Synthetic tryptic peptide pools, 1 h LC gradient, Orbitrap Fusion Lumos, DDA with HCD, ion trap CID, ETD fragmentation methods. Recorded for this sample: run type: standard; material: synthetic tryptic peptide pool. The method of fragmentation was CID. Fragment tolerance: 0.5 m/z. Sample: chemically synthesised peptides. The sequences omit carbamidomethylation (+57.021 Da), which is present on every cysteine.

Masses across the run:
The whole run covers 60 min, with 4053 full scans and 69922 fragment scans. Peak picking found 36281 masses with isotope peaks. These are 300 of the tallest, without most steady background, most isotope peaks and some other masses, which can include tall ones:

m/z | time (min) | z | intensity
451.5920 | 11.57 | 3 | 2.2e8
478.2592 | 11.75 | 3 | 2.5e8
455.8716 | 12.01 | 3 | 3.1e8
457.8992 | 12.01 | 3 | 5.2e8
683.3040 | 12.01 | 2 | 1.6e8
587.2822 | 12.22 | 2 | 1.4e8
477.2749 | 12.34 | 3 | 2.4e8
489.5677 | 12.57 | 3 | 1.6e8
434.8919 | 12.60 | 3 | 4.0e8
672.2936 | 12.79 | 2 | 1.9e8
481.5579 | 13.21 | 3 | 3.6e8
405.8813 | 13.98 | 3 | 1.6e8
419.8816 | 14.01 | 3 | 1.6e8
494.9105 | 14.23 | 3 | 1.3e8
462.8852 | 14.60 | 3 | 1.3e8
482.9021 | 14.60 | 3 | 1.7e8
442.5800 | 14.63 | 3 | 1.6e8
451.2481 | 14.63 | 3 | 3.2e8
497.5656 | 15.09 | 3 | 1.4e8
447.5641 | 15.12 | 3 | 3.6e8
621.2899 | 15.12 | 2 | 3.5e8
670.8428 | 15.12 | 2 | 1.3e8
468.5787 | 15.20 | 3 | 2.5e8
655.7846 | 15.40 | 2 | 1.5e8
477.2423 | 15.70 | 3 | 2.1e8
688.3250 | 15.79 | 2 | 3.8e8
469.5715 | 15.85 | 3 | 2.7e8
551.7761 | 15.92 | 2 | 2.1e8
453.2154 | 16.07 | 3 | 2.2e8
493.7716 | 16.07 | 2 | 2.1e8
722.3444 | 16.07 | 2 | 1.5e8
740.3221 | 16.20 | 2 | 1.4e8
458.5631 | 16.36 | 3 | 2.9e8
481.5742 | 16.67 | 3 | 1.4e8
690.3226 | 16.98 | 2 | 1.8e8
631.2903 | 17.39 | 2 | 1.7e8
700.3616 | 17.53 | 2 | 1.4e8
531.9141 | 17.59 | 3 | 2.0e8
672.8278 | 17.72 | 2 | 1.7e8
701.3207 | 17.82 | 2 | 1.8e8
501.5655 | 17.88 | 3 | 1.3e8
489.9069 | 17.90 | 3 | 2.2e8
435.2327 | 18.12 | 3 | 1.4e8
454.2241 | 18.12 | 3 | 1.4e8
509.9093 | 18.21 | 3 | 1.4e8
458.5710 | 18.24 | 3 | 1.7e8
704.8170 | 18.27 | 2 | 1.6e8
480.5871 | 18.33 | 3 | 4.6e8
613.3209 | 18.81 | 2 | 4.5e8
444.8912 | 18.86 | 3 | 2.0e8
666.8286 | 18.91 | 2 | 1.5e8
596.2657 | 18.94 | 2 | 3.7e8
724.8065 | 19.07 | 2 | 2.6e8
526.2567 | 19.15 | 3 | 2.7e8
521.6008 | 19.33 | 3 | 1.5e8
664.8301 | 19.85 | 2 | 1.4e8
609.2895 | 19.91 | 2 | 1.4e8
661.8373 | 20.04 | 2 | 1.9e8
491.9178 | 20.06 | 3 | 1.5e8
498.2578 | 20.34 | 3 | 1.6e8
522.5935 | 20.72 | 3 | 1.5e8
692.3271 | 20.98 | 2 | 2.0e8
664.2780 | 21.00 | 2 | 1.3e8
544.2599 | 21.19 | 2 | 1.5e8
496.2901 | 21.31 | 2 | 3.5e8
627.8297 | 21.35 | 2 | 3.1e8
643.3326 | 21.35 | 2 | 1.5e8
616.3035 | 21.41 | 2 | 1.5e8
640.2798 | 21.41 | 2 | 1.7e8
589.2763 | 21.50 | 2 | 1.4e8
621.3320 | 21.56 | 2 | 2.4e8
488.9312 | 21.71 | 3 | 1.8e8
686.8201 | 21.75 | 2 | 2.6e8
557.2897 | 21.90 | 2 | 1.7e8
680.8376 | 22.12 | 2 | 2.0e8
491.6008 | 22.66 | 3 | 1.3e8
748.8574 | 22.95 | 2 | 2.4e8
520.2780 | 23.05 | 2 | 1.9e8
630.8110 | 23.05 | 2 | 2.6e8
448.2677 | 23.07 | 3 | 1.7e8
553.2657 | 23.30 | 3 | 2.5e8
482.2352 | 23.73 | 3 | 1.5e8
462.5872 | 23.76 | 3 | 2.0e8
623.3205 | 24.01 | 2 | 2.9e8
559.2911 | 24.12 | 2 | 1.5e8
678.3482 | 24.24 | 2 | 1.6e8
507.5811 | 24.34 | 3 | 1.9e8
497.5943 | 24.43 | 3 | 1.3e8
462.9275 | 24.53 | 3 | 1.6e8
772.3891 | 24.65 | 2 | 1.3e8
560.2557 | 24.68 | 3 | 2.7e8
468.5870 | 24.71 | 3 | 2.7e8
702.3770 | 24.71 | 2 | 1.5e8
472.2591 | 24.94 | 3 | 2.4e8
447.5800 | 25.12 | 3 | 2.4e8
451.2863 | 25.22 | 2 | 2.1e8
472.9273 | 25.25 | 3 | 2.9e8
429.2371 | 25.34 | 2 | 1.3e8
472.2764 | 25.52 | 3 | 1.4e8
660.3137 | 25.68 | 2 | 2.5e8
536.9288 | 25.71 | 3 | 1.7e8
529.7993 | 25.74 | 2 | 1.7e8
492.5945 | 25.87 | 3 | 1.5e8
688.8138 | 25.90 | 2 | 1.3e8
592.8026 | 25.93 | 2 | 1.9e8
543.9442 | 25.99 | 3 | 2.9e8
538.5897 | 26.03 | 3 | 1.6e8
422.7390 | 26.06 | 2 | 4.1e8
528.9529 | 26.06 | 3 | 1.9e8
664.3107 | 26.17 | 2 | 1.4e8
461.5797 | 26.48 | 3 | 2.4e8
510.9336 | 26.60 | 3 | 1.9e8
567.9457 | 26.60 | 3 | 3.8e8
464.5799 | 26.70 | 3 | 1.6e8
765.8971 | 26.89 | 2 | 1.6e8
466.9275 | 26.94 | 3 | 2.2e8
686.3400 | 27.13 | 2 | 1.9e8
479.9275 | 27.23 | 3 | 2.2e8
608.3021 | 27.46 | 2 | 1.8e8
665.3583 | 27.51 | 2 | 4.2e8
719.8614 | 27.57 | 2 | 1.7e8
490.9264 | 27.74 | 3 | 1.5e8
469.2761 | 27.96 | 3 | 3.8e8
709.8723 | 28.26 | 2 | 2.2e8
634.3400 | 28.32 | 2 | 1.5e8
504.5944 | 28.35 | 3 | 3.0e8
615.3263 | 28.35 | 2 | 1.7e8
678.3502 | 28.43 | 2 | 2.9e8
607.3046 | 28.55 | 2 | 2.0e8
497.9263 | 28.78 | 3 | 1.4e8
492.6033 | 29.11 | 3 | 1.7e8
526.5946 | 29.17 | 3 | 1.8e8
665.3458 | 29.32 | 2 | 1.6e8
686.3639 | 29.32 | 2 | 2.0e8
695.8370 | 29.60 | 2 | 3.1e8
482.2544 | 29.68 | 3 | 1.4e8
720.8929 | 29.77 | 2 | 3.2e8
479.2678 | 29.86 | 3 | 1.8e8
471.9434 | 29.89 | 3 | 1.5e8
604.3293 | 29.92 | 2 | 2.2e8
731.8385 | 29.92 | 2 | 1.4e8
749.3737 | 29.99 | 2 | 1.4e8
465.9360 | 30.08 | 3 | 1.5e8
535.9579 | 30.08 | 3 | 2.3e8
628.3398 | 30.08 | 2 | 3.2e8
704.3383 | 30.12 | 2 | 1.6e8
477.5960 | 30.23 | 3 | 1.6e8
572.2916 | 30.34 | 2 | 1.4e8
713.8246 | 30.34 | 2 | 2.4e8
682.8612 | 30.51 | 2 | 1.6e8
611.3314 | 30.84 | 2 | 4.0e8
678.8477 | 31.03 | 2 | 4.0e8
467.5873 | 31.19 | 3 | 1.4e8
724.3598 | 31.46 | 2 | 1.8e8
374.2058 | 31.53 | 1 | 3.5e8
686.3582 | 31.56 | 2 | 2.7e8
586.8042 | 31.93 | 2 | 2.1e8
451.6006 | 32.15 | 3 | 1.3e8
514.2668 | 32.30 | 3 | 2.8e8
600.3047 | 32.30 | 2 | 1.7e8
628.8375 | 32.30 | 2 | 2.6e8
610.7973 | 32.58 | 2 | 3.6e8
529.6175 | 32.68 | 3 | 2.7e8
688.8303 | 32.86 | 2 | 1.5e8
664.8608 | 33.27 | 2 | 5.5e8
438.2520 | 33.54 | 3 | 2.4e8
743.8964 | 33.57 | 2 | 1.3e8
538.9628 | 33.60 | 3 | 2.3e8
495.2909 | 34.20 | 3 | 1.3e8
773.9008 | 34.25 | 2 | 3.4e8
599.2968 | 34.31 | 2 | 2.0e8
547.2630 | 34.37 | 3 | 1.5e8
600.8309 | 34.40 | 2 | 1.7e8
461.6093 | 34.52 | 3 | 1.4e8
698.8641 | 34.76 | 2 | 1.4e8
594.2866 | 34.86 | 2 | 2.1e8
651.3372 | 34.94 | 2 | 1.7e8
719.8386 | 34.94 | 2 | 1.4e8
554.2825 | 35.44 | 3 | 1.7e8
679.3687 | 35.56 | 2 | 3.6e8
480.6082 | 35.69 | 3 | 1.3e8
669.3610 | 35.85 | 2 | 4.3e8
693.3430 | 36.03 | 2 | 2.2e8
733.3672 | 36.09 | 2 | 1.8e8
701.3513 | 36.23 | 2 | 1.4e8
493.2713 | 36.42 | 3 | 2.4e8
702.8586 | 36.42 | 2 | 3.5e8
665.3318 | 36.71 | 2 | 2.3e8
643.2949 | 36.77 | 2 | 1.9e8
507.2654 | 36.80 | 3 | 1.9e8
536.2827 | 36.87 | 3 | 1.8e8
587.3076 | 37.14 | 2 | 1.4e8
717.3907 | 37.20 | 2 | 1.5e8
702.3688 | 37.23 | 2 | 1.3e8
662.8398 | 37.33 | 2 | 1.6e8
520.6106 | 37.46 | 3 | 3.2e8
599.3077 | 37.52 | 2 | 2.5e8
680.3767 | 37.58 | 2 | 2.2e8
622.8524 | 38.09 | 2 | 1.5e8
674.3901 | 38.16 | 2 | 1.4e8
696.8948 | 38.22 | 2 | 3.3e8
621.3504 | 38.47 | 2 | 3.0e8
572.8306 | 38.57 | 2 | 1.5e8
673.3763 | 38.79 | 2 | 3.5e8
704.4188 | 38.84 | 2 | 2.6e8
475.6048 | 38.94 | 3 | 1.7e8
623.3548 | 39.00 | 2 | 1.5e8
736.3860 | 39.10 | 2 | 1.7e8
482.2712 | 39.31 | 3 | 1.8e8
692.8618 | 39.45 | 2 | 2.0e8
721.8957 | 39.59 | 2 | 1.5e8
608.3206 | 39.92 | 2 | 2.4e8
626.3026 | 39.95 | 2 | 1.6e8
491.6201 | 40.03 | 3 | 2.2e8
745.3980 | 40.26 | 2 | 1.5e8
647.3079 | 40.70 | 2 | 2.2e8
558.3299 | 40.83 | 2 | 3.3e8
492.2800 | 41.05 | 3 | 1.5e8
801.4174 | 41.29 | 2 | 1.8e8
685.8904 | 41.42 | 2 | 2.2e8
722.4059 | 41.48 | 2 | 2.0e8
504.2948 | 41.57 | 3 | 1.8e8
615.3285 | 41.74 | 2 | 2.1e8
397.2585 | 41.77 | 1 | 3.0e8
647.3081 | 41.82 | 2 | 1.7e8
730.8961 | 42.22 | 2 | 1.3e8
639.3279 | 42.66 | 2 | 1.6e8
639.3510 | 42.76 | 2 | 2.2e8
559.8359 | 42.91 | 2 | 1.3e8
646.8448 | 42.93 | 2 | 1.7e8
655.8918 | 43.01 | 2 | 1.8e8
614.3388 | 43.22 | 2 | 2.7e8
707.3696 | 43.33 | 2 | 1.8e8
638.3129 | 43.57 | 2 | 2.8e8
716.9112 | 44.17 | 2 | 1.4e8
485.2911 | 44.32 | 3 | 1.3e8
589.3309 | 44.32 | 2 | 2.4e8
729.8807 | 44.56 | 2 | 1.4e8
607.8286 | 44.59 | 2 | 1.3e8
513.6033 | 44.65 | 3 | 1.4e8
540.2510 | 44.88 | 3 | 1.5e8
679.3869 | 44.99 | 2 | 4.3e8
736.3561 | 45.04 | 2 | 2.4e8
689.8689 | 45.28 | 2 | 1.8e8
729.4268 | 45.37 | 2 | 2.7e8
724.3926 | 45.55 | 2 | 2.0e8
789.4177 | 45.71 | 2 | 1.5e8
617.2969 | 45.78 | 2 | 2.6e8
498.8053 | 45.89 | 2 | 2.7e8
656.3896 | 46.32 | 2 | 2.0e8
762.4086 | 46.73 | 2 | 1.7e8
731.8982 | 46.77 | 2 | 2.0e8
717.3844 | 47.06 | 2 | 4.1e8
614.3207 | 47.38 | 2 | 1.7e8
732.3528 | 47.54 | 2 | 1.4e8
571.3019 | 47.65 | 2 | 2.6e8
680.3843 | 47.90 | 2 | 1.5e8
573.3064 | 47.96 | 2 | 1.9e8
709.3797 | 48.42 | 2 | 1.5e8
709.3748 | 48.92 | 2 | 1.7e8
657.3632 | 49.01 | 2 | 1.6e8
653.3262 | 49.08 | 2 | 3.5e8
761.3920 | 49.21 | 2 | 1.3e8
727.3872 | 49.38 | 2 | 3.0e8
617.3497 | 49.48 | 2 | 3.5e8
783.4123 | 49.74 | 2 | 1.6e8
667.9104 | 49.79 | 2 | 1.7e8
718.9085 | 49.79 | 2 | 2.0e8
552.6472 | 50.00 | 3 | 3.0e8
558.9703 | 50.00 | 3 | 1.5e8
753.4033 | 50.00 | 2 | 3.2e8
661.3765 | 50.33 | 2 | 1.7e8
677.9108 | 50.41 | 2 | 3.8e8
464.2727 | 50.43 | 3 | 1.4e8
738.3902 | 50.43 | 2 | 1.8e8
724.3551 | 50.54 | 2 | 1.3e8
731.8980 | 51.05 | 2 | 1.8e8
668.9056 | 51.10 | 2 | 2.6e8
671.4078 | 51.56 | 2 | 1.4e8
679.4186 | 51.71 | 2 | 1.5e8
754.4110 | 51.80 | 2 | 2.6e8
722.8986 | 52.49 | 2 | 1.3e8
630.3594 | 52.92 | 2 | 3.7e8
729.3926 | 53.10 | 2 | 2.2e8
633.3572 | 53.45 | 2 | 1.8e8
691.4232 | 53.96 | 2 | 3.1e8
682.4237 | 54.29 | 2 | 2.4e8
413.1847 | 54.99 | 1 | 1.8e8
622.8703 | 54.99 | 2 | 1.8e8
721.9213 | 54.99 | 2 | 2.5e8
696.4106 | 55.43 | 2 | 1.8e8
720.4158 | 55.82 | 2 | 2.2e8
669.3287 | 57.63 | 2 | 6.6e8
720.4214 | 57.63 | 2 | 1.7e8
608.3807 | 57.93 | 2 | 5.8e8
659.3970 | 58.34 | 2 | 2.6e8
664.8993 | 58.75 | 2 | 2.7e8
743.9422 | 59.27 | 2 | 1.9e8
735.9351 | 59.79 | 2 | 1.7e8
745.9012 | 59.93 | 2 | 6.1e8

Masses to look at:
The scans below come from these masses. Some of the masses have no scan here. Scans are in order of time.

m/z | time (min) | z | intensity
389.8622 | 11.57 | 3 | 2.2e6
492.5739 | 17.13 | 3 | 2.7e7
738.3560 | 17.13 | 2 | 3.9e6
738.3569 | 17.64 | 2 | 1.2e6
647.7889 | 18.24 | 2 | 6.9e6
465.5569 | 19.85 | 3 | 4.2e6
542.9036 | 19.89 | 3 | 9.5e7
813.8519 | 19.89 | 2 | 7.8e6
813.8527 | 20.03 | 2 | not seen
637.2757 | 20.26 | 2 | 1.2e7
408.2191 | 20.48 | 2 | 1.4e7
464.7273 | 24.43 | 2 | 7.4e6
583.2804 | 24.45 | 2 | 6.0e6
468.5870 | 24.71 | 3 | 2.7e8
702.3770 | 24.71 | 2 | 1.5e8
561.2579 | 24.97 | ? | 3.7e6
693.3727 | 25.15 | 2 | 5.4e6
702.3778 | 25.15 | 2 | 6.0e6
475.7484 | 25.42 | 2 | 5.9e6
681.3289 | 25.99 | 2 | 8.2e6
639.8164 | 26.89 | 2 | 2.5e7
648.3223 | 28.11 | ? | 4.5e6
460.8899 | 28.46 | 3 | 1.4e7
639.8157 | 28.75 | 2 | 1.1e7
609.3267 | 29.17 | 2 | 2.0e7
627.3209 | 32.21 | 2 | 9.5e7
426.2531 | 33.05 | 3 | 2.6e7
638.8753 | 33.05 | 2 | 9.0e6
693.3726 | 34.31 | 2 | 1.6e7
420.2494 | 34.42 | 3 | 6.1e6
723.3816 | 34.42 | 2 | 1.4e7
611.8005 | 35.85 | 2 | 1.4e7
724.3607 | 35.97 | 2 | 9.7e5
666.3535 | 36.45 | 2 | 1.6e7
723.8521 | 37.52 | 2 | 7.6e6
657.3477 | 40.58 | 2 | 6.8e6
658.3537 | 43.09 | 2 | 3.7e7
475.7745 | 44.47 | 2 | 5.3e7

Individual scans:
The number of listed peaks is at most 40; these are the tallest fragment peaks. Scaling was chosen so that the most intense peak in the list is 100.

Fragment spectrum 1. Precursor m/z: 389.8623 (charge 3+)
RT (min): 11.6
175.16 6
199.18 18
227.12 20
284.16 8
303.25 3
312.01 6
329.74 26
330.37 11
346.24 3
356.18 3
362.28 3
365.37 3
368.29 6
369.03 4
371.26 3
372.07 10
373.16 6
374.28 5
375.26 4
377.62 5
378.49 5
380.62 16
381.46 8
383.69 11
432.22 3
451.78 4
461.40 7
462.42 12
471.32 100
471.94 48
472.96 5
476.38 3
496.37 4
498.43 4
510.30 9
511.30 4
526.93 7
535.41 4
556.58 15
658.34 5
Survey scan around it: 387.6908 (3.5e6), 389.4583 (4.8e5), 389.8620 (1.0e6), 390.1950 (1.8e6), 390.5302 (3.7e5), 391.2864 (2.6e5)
Top hit: PEPGEPEERK
Estimated confidence: 99%
Also possible: -
Assignments: a2 at 199.18; b2 at 227.12; y2 at 303.25; y5++ at 329.74; y3 at 432.22; y8-H2O++ at 462.42; y8++ at 471.32; b5 at 510.30; y5 at 658.34

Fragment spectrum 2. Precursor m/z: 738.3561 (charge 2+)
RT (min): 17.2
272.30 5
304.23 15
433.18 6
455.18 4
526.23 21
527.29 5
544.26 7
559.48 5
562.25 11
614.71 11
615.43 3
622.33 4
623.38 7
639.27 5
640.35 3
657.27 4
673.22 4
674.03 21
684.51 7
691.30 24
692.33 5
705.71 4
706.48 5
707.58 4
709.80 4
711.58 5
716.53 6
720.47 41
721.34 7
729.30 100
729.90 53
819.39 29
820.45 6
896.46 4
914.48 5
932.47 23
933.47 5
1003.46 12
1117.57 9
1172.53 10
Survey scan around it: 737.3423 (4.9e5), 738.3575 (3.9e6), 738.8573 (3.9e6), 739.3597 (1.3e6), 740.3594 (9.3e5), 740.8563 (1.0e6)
Top hit: ETQNALKEEEER
Estimated confidence: 99%
Also possible: -
Assignments: y2 at 304.23; y3 at 433.18; b4-H2O at 455.18; b5-H2O at 526.23; y9++ at 559.48; y4 at 562.25; y10++ at 623.38; b6-H2O at 639.27; b6 at 657.27; y5-H2O at 673.22; y11++ at 674.03; y5 at 691.30; y5 M+1 at 692.33; prec-H2O++ at 729.30; y6 at 819.39; y6 M+1 at 820.45; b8-H2O at 896.46; y7 at 932.47; y7 M+1 at 933.47; y8 at 1003.46; y9 at 1117.57; b10 at 1172.53

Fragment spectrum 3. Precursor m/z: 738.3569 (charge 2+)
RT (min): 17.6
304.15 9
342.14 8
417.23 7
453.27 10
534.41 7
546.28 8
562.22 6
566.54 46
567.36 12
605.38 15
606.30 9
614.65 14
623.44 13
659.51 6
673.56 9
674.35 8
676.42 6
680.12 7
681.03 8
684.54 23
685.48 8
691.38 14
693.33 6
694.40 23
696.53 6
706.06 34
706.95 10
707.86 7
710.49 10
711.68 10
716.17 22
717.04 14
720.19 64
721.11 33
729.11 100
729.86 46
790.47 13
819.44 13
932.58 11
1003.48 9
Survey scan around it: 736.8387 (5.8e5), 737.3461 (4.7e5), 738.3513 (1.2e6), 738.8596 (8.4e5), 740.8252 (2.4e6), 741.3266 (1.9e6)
Same precursor as scan 2 and at about the same time. The peaks in common include that scan's y2, y4, y5, y6, y7, y8 and y10++.
Top hit: ETQNALKEEEER
Estimated confidence: 99%
Also possible: -
Assignments: y2 at 304.15; b3-NH3 at 342.14; y4 at 562.22; y10++ at 623.44; y5 at 691.38; prec-H2O++ at 729.11; y6 at 819.44; y7 at 932.58; y8 at 1003.48

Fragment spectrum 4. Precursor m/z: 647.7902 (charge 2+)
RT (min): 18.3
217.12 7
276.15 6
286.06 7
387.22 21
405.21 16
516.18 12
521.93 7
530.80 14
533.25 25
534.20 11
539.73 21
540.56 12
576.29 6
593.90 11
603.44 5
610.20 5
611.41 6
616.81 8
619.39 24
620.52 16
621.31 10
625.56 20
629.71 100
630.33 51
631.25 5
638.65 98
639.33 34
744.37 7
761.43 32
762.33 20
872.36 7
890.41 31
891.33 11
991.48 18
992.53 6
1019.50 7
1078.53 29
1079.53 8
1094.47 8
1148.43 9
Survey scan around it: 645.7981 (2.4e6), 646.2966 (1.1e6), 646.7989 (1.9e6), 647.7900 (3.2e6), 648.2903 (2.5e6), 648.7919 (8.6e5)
Top hit: DTSTEDIQEEK
Estimated confidence: 99%
Also possible: -
Assignments: b2 at 217.12; b3-H2O at 286.06; b4-H2O or y3-H2O at 387.22; b4 or y3 at 405.21; b5-H2O at 516.18; y9-H2O++ at 530.80; y4 at 533.25; y9++ at 539.73; prec-H2O++ at 638.65; y6 at 761.43; b7 at 762.33; y7 at 890.41; y7 M+1 at 891.33; y8 at 991.48; y8 M+1 at 992.53; b9 at 1019.50; y9 at 1078.53; y9 M+1 at 1079.53; b10 at 1148.43

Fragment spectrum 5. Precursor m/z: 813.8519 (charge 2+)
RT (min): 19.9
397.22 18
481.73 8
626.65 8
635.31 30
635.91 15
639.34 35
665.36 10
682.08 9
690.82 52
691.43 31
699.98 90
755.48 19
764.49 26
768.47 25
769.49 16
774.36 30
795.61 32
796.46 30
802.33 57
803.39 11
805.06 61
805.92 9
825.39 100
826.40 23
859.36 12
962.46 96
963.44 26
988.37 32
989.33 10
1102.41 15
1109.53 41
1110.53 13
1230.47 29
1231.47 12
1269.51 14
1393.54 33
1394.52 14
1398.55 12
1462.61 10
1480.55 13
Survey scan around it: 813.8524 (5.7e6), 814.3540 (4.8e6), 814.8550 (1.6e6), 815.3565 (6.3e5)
Top hit: VEECFHGENQYSK
Estimated confidence: 99%
Also possible: -
Assignments: y3 at 397.22; y8++ at 481.73; y10++ at 635.31; y5 at 639.34; b5 at 665.36; y11++ at 699.98; y12-H2O++ at 755.48; y12++ at 764.49; y6 at 768.47; y6 M+1 at 769.49; b6 at 802.33; b6 M+1 at 803.39; prec-H2O++ at 805.06; y7 at 825.39; y7 M+1 at 826.40; b7 at 859.36; y8 at 962.46; y8 M+1 at 963.44; b8 at 988.37; b8 M+1 at 989.33; b9 at 1102.41; y9 at 1109.53; y9 M+1 at 1110.53; b10 at 1230.47; b10 M+1 at 1231.47; y10 at 1269.51; b11 at 1393.54; b11 M+1 at 1394.52; y11 at 1398.55; b12-H2O at 1462.61; b12 at 1480.55

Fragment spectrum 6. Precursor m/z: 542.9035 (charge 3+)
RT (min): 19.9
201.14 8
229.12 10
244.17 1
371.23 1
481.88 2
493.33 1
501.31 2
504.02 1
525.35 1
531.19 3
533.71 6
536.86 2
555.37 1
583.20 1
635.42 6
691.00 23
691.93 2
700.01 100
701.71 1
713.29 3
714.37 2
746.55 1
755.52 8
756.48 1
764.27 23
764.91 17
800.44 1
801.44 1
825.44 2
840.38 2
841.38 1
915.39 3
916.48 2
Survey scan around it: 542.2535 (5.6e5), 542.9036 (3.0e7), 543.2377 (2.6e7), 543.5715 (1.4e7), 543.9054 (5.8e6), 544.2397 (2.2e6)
The same neutral mass as scan 5, at another charge and at about the same time. The peaks in common include that scan's y10++, y11++ and y12++.
Top hit: VEECFHGENQYSK
Estimated confidence: 99%
Also possible: -
Assignments: a2 at 201.14; b2 at 229.12; y10++ at 635.42; y11-H2O++ at 691.00; y11++ at 700.01; y12-H2O++ at 755.52; y12++ at 764.27

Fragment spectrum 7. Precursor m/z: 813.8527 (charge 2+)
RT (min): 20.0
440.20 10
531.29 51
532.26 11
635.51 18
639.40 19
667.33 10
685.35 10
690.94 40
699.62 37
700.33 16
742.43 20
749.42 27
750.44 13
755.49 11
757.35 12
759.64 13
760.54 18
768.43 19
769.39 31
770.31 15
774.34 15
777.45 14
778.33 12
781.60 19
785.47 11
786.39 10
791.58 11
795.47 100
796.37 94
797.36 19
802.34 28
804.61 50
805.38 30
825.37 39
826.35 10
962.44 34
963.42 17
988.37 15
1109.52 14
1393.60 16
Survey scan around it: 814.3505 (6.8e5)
Same precursor as scan 5 and at about the same time. The peaks in common include that scan's b11, y5, y6, y7, y8, y9, y10++ and y11++.
Top hit: VEECFHGENQYSK
Estimated confidence: 99%
Also possible: -
Assignments: y10++ at 635.51; y5 at 639.40; y11-H2O++ at 690.94; y11++ at 699.62; y12-H2O++ at 755.49; y6 at 768.43; a6 at 774.34; b6 at 802.34; prec-H2O++ at 804.61; y7 at 825.37; y7 M+1 at 826.35; y8 at 962.44; y8 M+1 at 963.42; b8 at 988.37; y9 at 1109.52; b11 at 1393.60

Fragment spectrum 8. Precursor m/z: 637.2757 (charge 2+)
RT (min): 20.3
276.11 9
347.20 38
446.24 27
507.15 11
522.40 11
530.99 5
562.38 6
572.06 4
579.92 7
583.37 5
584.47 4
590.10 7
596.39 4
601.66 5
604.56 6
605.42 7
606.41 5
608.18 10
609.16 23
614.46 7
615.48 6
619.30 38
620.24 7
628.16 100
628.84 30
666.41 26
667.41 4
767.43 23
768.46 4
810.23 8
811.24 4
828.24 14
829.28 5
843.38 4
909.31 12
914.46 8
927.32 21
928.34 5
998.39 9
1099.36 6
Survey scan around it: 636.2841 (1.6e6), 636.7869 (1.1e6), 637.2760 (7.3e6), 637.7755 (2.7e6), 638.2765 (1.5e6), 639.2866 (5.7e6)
Top hit: DDEM(ox)TGYVATR
Estimated confidence: 99%
Also possible: -
Assignments: y2 at 276.11; y3 at 347.20; y4 at 446.24; b4 at 507.15; y9++ at 522.40; y10++ at 579.92; b5-H2O at 590.10; b5 at 608.18; y5 at 609.16; prec-H2O++ at 628.16; y6 at 666.41; y6 M+1 at 667.41; y7 at 767.43; y7 M+1 at 768.46; b7-H2O at 810.23; b7 at 828.24; b7 M+1 at 829.28; b8-H2O at 909.31; y8 at 914.46; b8 at 927.32; b8 M+1 at 928.34; b9 at 998.39; b10 at 1099.36

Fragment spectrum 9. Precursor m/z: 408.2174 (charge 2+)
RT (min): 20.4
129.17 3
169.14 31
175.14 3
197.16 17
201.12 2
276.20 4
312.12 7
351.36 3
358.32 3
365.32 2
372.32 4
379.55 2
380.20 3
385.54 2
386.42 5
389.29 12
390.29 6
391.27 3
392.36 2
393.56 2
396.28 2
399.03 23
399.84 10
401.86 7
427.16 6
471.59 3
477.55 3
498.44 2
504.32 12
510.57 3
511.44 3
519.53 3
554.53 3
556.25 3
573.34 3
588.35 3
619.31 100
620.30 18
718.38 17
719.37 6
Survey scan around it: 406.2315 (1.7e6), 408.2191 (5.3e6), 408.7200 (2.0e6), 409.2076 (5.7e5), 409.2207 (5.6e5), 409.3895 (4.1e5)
Top hit: PVDDLTR
Estimated confidence: 99%
Also possible: -
Assignments: a2 at 169.14; y1 at 175.14; b2 at 197.16; y2 at 276.20; b3 at 312.12; y3-NH3 at 372.32; y3 at 389.29; prec-H2O++ at 399.03; b4 at 427.16; y4 at 504.32; y5 at 619.31; y5 M+1 at 620.30; y6 at 718.38; y6 M+1 at 719.37

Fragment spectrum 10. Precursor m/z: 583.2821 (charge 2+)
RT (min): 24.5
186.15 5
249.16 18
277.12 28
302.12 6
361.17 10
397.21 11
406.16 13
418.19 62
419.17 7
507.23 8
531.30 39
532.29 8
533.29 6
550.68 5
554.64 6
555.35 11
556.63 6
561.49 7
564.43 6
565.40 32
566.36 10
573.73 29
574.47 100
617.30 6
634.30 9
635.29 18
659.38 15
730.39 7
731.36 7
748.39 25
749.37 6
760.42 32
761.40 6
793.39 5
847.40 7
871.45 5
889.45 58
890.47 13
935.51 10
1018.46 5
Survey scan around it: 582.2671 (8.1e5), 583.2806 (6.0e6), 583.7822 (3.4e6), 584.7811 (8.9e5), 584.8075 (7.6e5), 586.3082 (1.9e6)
Top hit: FEETQIGGER
Estimated confidence: 99%
Also possible: -
Assignments: a2 at 249.16; b2 at 277.12; y3 at 361.17; b3 at 406.16; y4 at 418.19; y4 M+1 at 419.17; b4 at 507.23; y5 at 531.30; y5 M+1 at 532.29; prec-H2O++ at 574.47; b5-H2O at 617.30; b5 at 635.29; y6 at 659.38; b6-H2O at 730.39; b6 at 748.39; b6 M+1 at 749.37; y7 at 760.42; y7 M+1 at 761.40; y8-H2O at 871.45; y8 at 889.45; y8 M+1 at 890.47; y9 at 1018.46

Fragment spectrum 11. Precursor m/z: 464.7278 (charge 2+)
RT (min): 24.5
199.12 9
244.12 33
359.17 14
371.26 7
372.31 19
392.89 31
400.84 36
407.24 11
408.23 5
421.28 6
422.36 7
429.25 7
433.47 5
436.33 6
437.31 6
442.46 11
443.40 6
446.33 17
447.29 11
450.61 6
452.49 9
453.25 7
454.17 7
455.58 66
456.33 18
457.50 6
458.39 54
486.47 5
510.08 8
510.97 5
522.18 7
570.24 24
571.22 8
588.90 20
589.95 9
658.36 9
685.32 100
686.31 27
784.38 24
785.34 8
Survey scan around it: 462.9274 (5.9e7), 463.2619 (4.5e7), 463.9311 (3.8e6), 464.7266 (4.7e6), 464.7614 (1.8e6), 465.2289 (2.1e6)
Top hit: SGVDYYPK
Estimated confidence: 99%
Also possible: -
Assignments: y2 or b3 at 244.12; b4 at 359.17; y6++ at 392.89; y3 at 407.24; y7++ at 421.28; prec-H2O++ at 455.58; b5 at 522.18; y4 at 570.24; y4 M+1 at 571.22; y5 at 685.32; y5 M+1 at 686.31; y6 at 784.38; y6 M+1 at 785.34

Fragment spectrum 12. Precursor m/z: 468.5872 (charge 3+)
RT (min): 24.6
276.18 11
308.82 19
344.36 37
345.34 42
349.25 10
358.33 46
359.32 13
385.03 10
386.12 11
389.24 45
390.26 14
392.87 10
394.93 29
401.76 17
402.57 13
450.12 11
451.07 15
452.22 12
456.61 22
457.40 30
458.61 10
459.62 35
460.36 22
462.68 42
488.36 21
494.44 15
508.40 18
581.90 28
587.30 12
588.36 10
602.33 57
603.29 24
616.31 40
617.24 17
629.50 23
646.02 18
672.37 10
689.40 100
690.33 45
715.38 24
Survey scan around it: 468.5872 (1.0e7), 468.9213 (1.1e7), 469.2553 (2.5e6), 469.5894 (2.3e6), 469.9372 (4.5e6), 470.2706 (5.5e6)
Top hit: LKDSGDVSNVIEK
Estimated confidence: 99%
Also possible: -
Assignments: y2 at 276.18; b6++ at 308.82; y6++ at 345.34; b7++ at 358.33; y3 at 389.24; y3 M+1 at 390.26; b8-H2O++ at 392.87; y7++ at 394.93; b8++ at 401.76; prec-H2O+++ at 462.68; y4 at 488.36; b10++ at 508.40; y11++ at 581.90; y5 at 602.33; y5 M+1 at 603.29; b6 at 616.31; b6 M+1 at 617.24; b12++ at 629.50; y12++ at 646.02; y6 at 689.40; y6 M+1 at 690.33; b7 at 715.38

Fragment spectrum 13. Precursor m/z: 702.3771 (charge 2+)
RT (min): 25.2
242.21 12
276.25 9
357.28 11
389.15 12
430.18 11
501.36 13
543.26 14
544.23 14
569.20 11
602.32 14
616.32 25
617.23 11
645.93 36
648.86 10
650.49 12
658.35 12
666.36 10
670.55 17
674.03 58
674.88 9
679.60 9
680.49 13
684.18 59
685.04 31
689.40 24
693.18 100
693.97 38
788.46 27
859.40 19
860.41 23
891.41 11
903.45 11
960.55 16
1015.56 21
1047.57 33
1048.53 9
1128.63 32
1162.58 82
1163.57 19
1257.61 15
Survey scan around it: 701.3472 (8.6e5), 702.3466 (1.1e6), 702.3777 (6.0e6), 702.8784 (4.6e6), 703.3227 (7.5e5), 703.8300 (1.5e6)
The same neutral mass as scan 12, at another charge. Recurring here: scan 12's b6, y2, y3, y5, y6 and y12++.
Top hit: LKDSGDVSNVIEK
Estimated confidence: 99%
Also possible: -
Assignments: b2 at 242.21; y2 at 276.25; b3 at 357.28; y3 at 389.15; b5 at 501.36; y5 at 602.32; b6 at 616.32; b6 M+1 at 617.23; y12++ at 645.93; y6 at 689.40; prec-H2O++ at 693.18; y7 at 788.46; y8 at 903.45; y9 at 960.55; b10 at 1015.56; y10 at 1047.57; y10 M+1 at 1048.53; b11 at 1128.63; y11 at 1162.58; y11 M+1 at 1163.57; b12 at 1257.61

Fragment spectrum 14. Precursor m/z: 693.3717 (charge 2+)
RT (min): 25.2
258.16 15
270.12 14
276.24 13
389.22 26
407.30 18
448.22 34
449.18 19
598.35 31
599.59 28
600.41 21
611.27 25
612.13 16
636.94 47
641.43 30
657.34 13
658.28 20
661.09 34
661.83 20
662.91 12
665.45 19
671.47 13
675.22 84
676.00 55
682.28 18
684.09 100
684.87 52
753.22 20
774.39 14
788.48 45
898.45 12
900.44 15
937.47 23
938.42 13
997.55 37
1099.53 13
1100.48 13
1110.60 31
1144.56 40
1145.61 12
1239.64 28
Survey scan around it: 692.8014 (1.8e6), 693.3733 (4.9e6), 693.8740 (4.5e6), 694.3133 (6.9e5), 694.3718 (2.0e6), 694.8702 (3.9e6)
Top hit: LKDSGD(-h2o)VSNVIEK
Estimated confidence: 35%
Also possible: LKD(-h2o)SGDVSNVIEK (confidence 35%); LKDS(-h2o)GDVSNVIEK (confidence 20%)
The fragments leave the site open.
Assignments, taking the likeliest candidate: y2-H2O at 258.16; y2 at 276.24; y3 at 389.22; b6 at 598.35; y12++ at 636.94; y6-H2O at 671.47; prec-H2O++ at 684.09; y7 at 788.48; b9 at 898.45; b10 at 997.55; b11 at 1110.60; y11 at 1144.56; y11 M+1 at 1145.61; b12 at 1239.64

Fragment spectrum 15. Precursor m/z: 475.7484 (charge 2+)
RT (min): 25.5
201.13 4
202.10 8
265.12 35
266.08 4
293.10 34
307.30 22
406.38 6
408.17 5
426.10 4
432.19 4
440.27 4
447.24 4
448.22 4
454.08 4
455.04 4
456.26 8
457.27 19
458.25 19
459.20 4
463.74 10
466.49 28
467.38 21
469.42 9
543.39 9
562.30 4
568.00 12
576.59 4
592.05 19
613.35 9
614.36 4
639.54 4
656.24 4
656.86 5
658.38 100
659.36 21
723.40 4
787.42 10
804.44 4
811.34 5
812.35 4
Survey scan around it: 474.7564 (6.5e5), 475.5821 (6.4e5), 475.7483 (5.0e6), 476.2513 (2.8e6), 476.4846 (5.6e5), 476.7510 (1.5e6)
Top hit: YEDSPLVK
Estimated confidence: 99%
Also possible: -
Assignments: a2 at 265.12; b2 at 293.10; b3 at 408.17; y4 at 456.26; prec-H2O++ at 466.49; y5 at 543.39; y6 at 658.38; y6 M+1 at 659.36; y7 at 787.42; b7 at 804.44

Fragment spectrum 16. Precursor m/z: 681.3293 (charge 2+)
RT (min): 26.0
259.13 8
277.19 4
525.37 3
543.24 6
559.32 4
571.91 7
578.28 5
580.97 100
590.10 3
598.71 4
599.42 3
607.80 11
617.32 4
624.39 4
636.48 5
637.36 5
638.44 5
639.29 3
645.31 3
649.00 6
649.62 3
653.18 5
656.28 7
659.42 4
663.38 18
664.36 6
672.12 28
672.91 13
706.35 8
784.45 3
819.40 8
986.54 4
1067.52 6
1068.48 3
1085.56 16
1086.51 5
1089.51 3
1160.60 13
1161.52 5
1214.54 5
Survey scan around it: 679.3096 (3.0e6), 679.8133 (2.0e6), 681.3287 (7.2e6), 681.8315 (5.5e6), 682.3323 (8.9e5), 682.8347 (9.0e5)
Top hit: SNPDELKTTVEE
Estimated confidence: 99%
Also possible: -
Assignments: y2-H2O at 259.13; y2 at 277.19; b5 at 543.24; y5 at 578.28; y10++ at 580.97; b11++ at 607.80; b6 at 656.28; prec-H2O++ at 672.12; y6 at 706.35; b7 at 784.45; y7 at 819.40; b9 at 986.54; b10-H2O at 1067.52; b10 at 1085.56; b10 M+1 at 1086.51; y10 at 1160.60; y10 M+1 at 1161.52; b11 at 1214.54

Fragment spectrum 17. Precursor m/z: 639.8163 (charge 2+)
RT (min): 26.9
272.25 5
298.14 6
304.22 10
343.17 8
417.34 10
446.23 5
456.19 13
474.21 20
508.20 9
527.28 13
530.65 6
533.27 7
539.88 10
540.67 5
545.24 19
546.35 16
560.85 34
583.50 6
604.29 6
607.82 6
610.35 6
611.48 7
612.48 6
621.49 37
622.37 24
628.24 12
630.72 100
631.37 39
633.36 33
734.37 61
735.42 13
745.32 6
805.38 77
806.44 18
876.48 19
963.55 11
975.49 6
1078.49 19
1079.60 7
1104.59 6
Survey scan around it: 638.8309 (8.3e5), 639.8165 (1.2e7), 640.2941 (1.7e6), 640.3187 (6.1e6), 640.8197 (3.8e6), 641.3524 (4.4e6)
Top hit: SDSIAATSELER
Estimated confidence: 99%
Also possible: -
Assignments: b3-H2O at 272.25; y2 at 304.22; y3 at 417.34; a5 at 446.23; b5-H2O at 456.19; b5 at 474.21; b6-H2O at 527.28; b6 at 545.24; y4 at 546.35; b7-H2O at 628.24; prec-H2O++ at 630.72; y5 at 633.36; y6 at 734.37; y6 M+1 at 735.42; y7 at 805.38; y7 M+1 at 806.44; y8 at 876.48; b10 at 975.49; b11 at 1104.59

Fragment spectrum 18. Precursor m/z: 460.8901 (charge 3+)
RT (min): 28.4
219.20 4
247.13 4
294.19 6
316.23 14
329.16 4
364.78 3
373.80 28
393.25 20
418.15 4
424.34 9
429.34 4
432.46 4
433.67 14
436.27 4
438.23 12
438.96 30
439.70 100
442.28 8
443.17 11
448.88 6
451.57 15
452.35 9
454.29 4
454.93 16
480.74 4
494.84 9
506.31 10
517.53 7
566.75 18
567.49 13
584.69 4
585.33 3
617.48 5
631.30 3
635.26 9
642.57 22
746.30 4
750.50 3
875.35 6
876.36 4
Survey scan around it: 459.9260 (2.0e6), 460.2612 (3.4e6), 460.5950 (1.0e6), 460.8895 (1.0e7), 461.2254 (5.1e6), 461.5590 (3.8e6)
Top hit: PDRFDDELVM(ox)K
Estimated confidence: 99%
Also possible: -
Assignments: y2 at 294.19; b5++ at 316.23; b6-H2O++ at 364.78; b6++ at 373.80; y3 at 393.25; y7-H2O++ at 424.34; y7++ at 433.67; b7++ at 438.23; prec-H2O+++ at 454.93; b8++ at 494.84; y4 at 506.31; y9++ at 584.69; b5 at 631.30; y5 at 635.26; y10++ at 642.57; b6 at 746.30; y6 at 750.50; b7 at 875.35; b7 M+1 at 876.36

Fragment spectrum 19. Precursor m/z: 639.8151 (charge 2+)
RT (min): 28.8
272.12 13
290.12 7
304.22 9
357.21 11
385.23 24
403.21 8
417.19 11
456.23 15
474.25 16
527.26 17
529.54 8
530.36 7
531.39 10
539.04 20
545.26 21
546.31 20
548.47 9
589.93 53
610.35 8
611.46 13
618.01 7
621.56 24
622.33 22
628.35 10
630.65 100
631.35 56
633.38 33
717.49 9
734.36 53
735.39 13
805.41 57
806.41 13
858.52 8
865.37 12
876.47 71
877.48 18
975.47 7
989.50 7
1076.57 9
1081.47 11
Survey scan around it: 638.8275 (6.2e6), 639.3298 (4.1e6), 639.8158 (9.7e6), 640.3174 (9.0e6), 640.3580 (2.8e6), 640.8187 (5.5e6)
Same precursor as scan 17, but 2 min later. Shared peaks include scan 17's b10, y2, y3, y4, y5, y6, y7 and y8.
Top hit: SDSIAATSELER
Estimated confidence: 99%
Also possible: -
Assignments: b3-H2O at 272.12; b3 at 290.12; y2 at 304.22; b4-H2O at 385.23; b4 at 403.21; y3 at 417.19; b5-H2O at 456.23; b5 at 474.25; b6-H2O at 527.26; y10++ at 539.04; b6 at 545.26; y4 at 546.31; b7-H2O at 628.35; prec-H2O++ at 630.65; y5 at 633.38; y6 at 734.36; y6 M+1 at 735.39; y7 at 805.41; y7 M+1 at 806.41; y8-H2O at 858.52; y8 at 876.47; y8 M+1 at 877.48; b10 at 975.47; y9 at 989.50; y10 at 1076.57

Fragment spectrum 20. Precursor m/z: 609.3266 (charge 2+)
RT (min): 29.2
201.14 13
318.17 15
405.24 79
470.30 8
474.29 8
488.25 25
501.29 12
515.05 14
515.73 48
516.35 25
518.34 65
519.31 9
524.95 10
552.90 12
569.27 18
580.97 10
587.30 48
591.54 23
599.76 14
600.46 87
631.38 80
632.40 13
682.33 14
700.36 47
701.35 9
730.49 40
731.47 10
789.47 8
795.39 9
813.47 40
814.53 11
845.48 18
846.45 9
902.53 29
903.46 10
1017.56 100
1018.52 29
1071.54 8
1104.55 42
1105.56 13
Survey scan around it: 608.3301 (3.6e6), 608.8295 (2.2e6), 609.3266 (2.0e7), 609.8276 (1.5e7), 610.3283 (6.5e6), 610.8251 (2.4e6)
Top hit: ISDGDVIISGNK
Estimated confidence: 99%
Also possible: -
Assignments: b2 at 201.14; y3 at 318.17; y4 at 405.24; b5-H2O at 470.30; b5 at 488.25; y5-NH3 at 501.29; y5 at 518.34; y5 M+1 at 519.31; y11++ at 552.90; b6-H2O at 569.27; b6 at 587.30; prec-H2O++ at 600.46; y6 at 631.38; y6 M+1 at 632.40; b7-H2O at 682.33; b7 at 700.36; b7 M+1 at 701.35; y7 at 730.49; y7 M+1 at 731.47; b8-H2O at 795.39; b8 at 813.47; b8 M+1 at 814.53; y8 at 845.48; y8 M+1 at 846.45; y9 at 902.53; y9 M+1 at 903.46; y10 at 1017.56; y10 M+1 at 1018.52; b11 at 1071.54; y11 at 1104.55; y11 M+1 at 1105.56

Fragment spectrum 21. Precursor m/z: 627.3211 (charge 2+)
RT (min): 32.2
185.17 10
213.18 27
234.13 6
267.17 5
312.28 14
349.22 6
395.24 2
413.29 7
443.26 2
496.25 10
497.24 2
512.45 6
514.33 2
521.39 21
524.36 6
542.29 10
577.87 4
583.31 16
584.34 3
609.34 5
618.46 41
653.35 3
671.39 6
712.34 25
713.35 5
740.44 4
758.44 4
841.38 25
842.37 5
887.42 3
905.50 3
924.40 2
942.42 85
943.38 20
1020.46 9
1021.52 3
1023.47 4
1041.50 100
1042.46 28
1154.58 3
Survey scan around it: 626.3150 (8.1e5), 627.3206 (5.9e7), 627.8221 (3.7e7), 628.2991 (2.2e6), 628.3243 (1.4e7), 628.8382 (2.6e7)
Top hit: VLVTEESFDSK
Estimated confidence: 99%
Also possible: -
Assignments: a2 at 185.17; b2 at 213.18; y2 at 234.13; b3 at 312.28; y3 at 349.22; b4-H2O at 395.24; b4 at 413.29; y4 at 496.25; y4 M+1 at 497.24; a5 at 514.33; y9++ at 521.39; b5-H2O at 524.36; b5 at 542.29; y10++ at 577.87; y5 at 583.31; y5 M+1 at 584.34; prec-H2O++ at 618.46; b6-H2O at 653.35; b6 at 671.39; y6 at 712.34; y6 M+1 at 713.35; b7-H2O at 740.44; b7 at 758.44; y7 at 841.38; y7 M+1 at 842.37; b8-H2O at 887.42; b8 at 905.50; y8-H2O at 924.40; y8 at 942.42; y8 M+1 at 943.38; b9 at 1020.46; b9 M+1 at 1021.52; y9-H2O at 1023.47; y9 at 1041.50; y9 M+1 at 1042.46; y10 at 1154.58

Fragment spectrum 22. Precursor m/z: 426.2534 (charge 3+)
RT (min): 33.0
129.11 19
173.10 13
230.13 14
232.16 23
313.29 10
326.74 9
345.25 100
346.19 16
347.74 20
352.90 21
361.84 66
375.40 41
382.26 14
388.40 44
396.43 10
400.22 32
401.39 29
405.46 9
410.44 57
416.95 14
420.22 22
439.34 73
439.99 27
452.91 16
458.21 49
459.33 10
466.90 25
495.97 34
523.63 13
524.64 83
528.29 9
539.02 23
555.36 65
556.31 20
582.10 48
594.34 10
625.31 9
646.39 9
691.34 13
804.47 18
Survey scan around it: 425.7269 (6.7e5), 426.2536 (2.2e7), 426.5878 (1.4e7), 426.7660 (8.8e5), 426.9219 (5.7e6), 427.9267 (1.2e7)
Top hit: GGDGIKPPPIIGR
Estimated confidence: 99%
Also possible: -
Assignments: y3++ at 173.10; b3 at 230.13; y2 at 232.16; b7++ at 313.29; y6++ at 326.74; y3 at 345.25; b8-H2O++ at 352.90; b8++ at 361.84; y7++ at 375.40; b5-H2O or y11-H2O+++ at 382.26; y11+++ at 388.40; b5 at 400.22; b9++ at 410.44; prec-H2O+++ at 420.22; y8++ at 439.34; y4 at 458.21; y4 M+1 at 459.33; b10++ at 466.90; y9++ at 495.97; b11++ at 523.63; y10++ at 524.64; b6 at 528.29; y5 at 555.36; y5 M+1 at 556.31; y11++ at 582.10; b7 at 625.31

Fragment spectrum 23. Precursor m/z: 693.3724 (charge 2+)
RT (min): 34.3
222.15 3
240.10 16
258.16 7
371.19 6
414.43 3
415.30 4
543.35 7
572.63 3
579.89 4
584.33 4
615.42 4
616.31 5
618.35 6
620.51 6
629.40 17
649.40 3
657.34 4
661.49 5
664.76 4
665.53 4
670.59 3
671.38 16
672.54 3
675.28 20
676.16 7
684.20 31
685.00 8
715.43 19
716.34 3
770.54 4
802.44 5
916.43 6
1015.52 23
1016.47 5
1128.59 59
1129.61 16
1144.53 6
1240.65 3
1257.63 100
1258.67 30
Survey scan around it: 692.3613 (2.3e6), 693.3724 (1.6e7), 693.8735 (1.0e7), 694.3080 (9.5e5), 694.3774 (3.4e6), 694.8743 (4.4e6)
Top hit: unknown

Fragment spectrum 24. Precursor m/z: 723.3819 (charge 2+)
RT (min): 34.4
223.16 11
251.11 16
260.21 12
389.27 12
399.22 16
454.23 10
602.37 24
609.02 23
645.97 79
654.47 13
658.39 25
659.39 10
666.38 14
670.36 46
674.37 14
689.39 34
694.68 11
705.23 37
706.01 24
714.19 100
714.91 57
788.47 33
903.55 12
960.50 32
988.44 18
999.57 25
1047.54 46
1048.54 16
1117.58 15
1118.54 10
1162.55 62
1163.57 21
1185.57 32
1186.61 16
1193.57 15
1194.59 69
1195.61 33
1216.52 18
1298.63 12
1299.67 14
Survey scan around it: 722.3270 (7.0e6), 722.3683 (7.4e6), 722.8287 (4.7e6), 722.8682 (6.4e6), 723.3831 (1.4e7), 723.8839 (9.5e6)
Against scan 12, this peptide measures about 42.01 Da heavier. The peaks in common include that scan's y3, y5, y6 and y12++. Moved by the same mass: that scan's b6 to 658.39.
Top hit: (ac)-LKDSGDVSNVIEK
Estimated confidence: 85%
Also possible: -
Assignments: y3 at 389.27; b3 at 399.22; y5 at 602.37; y12++ at 645.97; b6 at 658.39; b6 M+1 at 659.39; y6 at 689.39; prec-H2O++ at 714.19; y7 at 788.47; y8 at 903.55; y9 at 960.50; y10 at 1047.54; y10 M+1 at 1048.54; y11 at 1162.55; y11 M+1 at 1163.57; b12 at 1299.67

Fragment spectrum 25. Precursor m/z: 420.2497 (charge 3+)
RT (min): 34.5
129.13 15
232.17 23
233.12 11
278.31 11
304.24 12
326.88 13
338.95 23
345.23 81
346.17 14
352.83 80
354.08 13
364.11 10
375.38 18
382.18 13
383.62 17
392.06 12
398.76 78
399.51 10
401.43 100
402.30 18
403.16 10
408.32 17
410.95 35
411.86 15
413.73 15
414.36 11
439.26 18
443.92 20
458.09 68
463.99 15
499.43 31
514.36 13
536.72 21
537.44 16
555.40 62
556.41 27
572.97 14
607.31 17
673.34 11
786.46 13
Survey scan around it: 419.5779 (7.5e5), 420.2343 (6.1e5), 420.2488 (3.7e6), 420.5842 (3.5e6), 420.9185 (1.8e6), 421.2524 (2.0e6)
Relative to scan 22, this peptide measures about 18.01 Da lighter. Shared peaks include scan 22's y2, y3, y5, y6++, y7++ and y8++. Moved by the same mass, divided by the ion's charge: scan 22's b5 to 382.18, b7 to 607.31, b7++ to 304.24, b8++ to 352.83, b10++ to 458.09.
Top hit: GGD(-h2o)GIKPPPIIGR
Estimated confidence: 85%
Also possible: -
Assignments: y2 at 232.17; y5++ at 278.31; b7++ at 304.24; y6++ at 326.88; y3 at 345.23; b8++ at 352.83; b5-H2O at 364.11; y7++ at 375.38; b5 at 382.18; b9++ or y12+++ at 401.43; prec-H2O+++ at 414.36; y8++ at 439.26; b10++ at 458.09; b11++ at 514.36; y5 at 555.40; y5 M+1 at 556.41; y11++ at 572.97; b7 at 607.31

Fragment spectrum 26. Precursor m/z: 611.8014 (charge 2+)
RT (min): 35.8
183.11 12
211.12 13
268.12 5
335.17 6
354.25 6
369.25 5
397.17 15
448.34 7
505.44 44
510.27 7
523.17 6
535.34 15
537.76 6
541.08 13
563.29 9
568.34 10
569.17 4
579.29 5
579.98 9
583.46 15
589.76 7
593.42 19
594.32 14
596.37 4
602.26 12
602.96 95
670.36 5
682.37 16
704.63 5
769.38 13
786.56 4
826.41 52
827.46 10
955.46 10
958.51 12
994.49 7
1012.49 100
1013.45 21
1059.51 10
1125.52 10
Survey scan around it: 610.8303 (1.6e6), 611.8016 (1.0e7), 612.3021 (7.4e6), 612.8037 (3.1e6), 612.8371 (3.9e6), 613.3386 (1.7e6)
Top hit: PLGEGSFSICR
Estimated confidence: 99%
Also possible: -
Assignments: a2 at 183.11; b2 at 211.12; b3 at 268.12; y2 at 335.17; a4 at 369.25; b4 at 397.17; y3 at 448.34; b6-H2O at 523.17; y4 at 535.34; y10++ at 563.29; prec-H2O++ at 602.96; b7-H2O at 670.36; y5 at 682.37; y6 at 769.38; y7 at 826.41; y7 M+1 at 827.46; y8 at 955.46; y9-H2O at 994.49; y9 at 1012.49; y9 M+1 at 1013.45; y10 at 1125.52

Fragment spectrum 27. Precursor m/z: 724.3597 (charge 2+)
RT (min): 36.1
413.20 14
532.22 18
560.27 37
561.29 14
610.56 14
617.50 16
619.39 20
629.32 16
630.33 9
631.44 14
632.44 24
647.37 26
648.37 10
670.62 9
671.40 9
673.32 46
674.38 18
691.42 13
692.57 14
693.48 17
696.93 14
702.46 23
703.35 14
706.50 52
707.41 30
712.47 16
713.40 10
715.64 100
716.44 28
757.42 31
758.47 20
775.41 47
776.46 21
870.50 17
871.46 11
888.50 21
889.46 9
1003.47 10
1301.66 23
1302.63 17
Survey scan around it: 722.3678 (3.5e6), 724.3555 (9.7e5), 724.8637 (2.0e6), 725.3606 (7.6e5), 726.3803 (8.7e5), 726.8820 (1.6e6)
Top hit: E(-h2o)VSDFIQDSGQIK
Estimated confidence: 35%
Also possible: EVSD(-h2o)FIQDSGQIK (confidence 30%); EVS(-h2o)DFIQDSGQIK (confidence 20%)
The fragments leave the site open.
Assignments, taking the likeliest candidate: b4 at 413.20; a5 or y5 at 532.22; b5 at 560.27; b5 M+1 at 561.29; y11++ at 619.39; y6-H2O at 629.32; y6 at 647.37; y6 M+1 at 648.37; b6 at 673.32; b6 M+1 at 674.38; prec-H2O++ at 715.64; y7-H2O at 757.42; y7-H2O M+1 at 758.47; y7 at 775.41; y7 M+1 at 776.46; y8-H2O at 870.50; y8 at 888.50; y8 M+1 at 889.46; b9 at 1003.47; b12 at 1301.66; b12 M+1 at 1302.63

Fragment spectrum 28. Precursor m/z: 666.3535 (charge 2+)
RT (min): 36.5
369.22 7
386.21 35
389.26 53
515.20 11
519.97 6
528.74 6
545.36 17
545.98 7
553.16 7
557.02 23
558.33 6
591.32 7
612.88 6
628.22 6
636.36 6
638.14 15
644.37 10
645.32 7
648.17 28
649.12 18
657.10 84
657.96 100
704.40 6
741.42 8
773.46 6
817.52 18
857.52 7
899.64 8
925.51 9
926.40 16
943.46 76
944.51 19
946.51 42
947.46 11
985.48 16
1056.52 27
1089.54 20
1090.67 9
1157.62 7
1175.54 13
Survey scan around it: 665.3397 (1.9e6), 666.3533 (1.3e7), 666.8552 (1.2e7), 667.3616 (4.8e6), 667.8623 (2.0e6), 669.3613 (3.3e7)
Top hit: RNDELLSDLTR
Estimated confidence: 99%
Also possible: -
Assignments: b3-NH3 at 369.22; b3 at 386.21; y3 at 389.26; b4 at 515.20; b9++ at 528.74; y5 at 591.32; b5 at 628.22; prec-H2O++ at 657.10; y6 at 704.40; b6 at 741.42; y7 at 817.52; b8-H2O at 925.51; b8-NH3 at 926.40; b8 at 943.46; b8 M+1 at 944.51; y8 at 946.51; y8 M+1 at 947.46; b9 at 1056.52; y10 at 1175.54

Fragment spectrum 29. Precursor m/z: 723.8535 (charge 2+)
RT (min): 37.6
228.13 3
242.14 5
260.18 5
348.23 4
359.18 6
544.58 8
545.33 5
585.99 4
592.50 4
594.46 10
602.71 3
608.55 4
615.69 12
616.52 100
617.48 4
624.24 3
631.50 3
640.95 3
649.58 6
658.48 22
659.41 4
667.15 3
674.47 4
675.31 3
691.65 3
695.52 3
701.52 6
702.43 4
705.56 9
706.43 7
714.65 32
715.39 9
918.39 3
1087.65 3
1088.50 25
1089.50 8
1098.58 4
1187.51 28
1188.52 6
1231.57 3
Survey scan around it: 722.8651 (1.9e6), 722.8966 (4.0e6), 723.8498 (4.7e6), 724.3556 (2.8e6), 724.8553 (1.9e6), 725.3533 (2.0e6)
Top hit: MREEENEGIVQL
Estimated confidence: 85%
Also possible: -
Assignments: y2-H2O at 242.14; y3 at 359.18; b10++ at 594.46; y6 or y11++ at 658.48; b5 at 675.31; prec-H2O++ at 714.65; b7 at 918.39; b9 at 1088.50; b9 M+1 at 1089.50; b10 at 1187.51; b10 M+1 at 1188.52

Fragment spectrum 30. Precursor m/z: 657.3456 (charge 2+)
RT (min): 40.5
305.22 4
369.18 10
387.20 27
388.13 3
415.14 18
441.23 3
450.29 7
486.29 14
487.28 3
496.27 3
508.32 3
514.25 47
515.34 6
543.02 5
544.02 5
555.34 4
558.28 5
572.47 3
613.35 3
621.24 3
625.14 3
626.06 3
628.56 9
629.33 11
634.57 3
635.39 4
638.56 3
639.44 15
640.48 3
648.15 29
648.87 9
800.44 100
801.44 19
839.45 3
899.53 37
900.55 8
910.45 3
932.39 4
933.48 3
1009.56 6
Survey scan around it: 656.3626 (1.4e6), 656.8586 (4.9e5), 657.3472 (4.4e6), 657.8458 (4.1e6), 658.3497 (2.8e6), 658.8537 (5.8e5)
Top hit: M(ox)D(-h2o)GIVPDIAVGTK
Estimated confidence: 40%
Also possible: -
Assignments: y3 at 305.22; a4 or y4-NH3 at 387.20; b4 at 415.14; y9++ at 450.29; a5 at 486.29; b5-H2O at 496.27; b5 at 514.25; b5 M+1 at 515.34; prec-H2O++ at 648.15; y8 at 800.44; y8 M+1 at 801.44; b8 at 839.45; y9 at 899.53; y9 M+1 at 900.55; b9 at 910.45; b10 at 1009.56

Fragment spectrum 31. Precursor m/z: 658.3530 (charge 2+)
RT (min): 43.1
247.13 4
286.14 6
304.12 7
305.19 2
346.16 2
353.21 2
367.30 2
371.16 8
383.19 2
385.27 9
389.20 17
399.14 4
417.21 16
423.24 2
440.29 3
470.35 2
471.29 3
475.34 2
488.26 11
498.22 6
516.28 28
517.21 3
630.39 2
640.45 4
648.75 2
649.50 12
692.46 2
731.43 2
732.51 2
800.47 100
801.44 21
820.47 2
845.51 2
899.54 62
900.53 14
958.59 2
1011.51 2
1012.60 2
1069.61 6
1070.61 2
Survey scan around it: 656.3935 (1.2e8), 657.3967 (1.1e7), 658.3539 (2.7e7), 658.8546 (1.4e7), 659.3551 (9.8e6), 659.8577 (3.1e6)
Top hit: MDGIVPDIAVGTK
Estimated confidence: 99%
Also possible: -
Assignments: b2 at 247.13; b3-H2O at 286.14; b3 at 304.12; y3 at 305.19; a4 at 389.20; b4-H2O at 399.14; b4 at 417.21; y5 at 475.34; a5 at 488.26; b5-H2O at 498.22; b5 at 516.28; b5 M+1 at 517.21; prec-H2O++ at 649.50; y8 at 800.47; y8 M+1 at 801.44; y9 at 899.54; y9 M+1 at 900.53; b10 at 1011.51; y11 at 1069.61; y11 M+1 at 1070.61

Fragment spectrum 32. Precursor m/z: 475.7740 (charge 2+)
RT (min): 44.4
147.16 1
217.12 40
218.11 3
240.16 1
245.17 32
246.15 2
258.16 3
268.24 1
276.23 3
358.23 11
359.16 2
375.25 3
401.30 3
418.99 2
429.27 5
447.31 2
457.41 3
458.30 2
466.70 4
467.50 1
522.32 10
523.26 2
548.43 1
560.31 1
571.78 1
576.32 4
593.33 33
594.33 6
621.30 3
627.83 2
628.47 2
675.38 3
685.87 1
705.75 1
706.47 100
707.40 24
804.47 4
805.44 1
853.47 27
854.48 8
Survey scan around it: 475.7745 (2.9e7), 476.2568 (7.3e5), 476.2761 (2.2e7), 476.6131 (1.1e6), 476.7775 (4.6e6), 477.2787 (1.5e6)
Top hit: PFLAFVEK
Estimated confidence: 99%
Also possible: -
Assignments: y1 at 147.16; a2 at 217.12; b2 at 245.17; y2-H2O at 258.16; y2 at 276.23; b3 at 358.23; b3 M+1 at 359.16; y3 at 375.25; a4 at 401.30; b4 at 429.27; prec-H2O++ at 466.70; y4 at 522.32; y4 M+1 at 523.26; y5 at 593.33; y5 M+1 at 594.33; b6 at 675.38; y6 at 706.47; y6 M+1 at 707.40; b7 at 804.47; b7 M+1 at 805.44; y7 at 853.47; y7 M+1 at 854.48

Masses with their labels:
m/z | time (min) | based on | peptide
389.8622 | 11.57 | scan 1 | PEPGEPEERK
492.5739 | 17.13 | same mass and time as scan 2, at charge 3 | ETQNALKEEEER
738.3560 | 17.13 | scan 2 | ETQNALKEEEER
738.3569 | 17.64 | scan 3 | ETQNALKEEEER
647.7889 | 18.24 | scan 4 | DTSTEDIQEEK
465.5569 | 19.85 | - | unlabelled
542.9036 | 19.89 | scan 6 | VEECFHGENQYSK
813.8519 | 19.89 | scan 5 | VEECFHGENQYSK
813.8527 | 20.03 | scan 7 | VEECFHGENQYSK
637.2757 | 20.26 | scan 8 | DDEM(ox)TGYVATR
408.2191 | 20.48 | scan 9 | PVDDLTR
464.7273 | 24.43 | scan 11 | SGVDYYPK
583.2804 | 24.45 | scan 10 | FEETQIGGER
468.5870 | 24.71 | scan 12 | LKDSGDVSNVIEK
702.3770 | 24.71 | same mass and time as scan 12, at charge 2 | LKDSGDVSNVIEK
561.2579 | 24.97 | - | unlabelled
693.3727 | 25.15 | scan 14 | LKDSGD(-h2o)VSNVIEK (site uncertain)
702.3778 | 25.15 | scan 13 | LKDSGDVSNVIEK
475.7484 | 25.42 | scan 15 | YEDSPLVK
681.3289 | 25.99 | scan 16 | SNPDELKTTVEE
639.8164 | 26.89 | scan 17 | SDSIAATSELER
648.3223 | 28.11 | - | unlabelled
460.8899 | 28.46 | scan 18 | PDRFDDELVM(ox)K
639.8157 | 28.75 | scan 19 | SDSIAATSELER
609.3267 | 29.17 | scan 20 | ISDGDVIISGNK
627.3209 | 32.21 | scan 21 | VLVTEESFDSK
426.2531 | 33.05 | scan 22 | GGDGIKPPPIIGR
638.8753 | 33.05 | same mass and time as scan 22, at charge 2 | GGDGIKPPPIIGR
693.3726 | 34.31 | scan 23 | unlabelled
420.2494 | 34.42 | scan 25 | GGD(-h2o)GIKPPPIIGR
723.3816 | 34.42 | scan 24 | (ac)-LKDSGDVSNVIEK
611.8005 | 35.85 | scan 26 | PLGEGSFSICR
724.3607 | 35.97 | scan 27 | E(-h2o)VSDFIQDSGQIK (site uncertain)
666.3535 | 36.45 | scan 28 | RNDELLSDLTR
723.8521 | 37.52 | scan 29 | MREEENEGIVQL
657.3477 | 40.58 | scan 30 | M(ox)D(-h2o)GIVPDIAVGTK (only a guess)
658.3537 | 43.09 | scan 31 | MDGIVPDIAVGTK
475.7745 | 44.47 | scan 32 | PFLAFVEK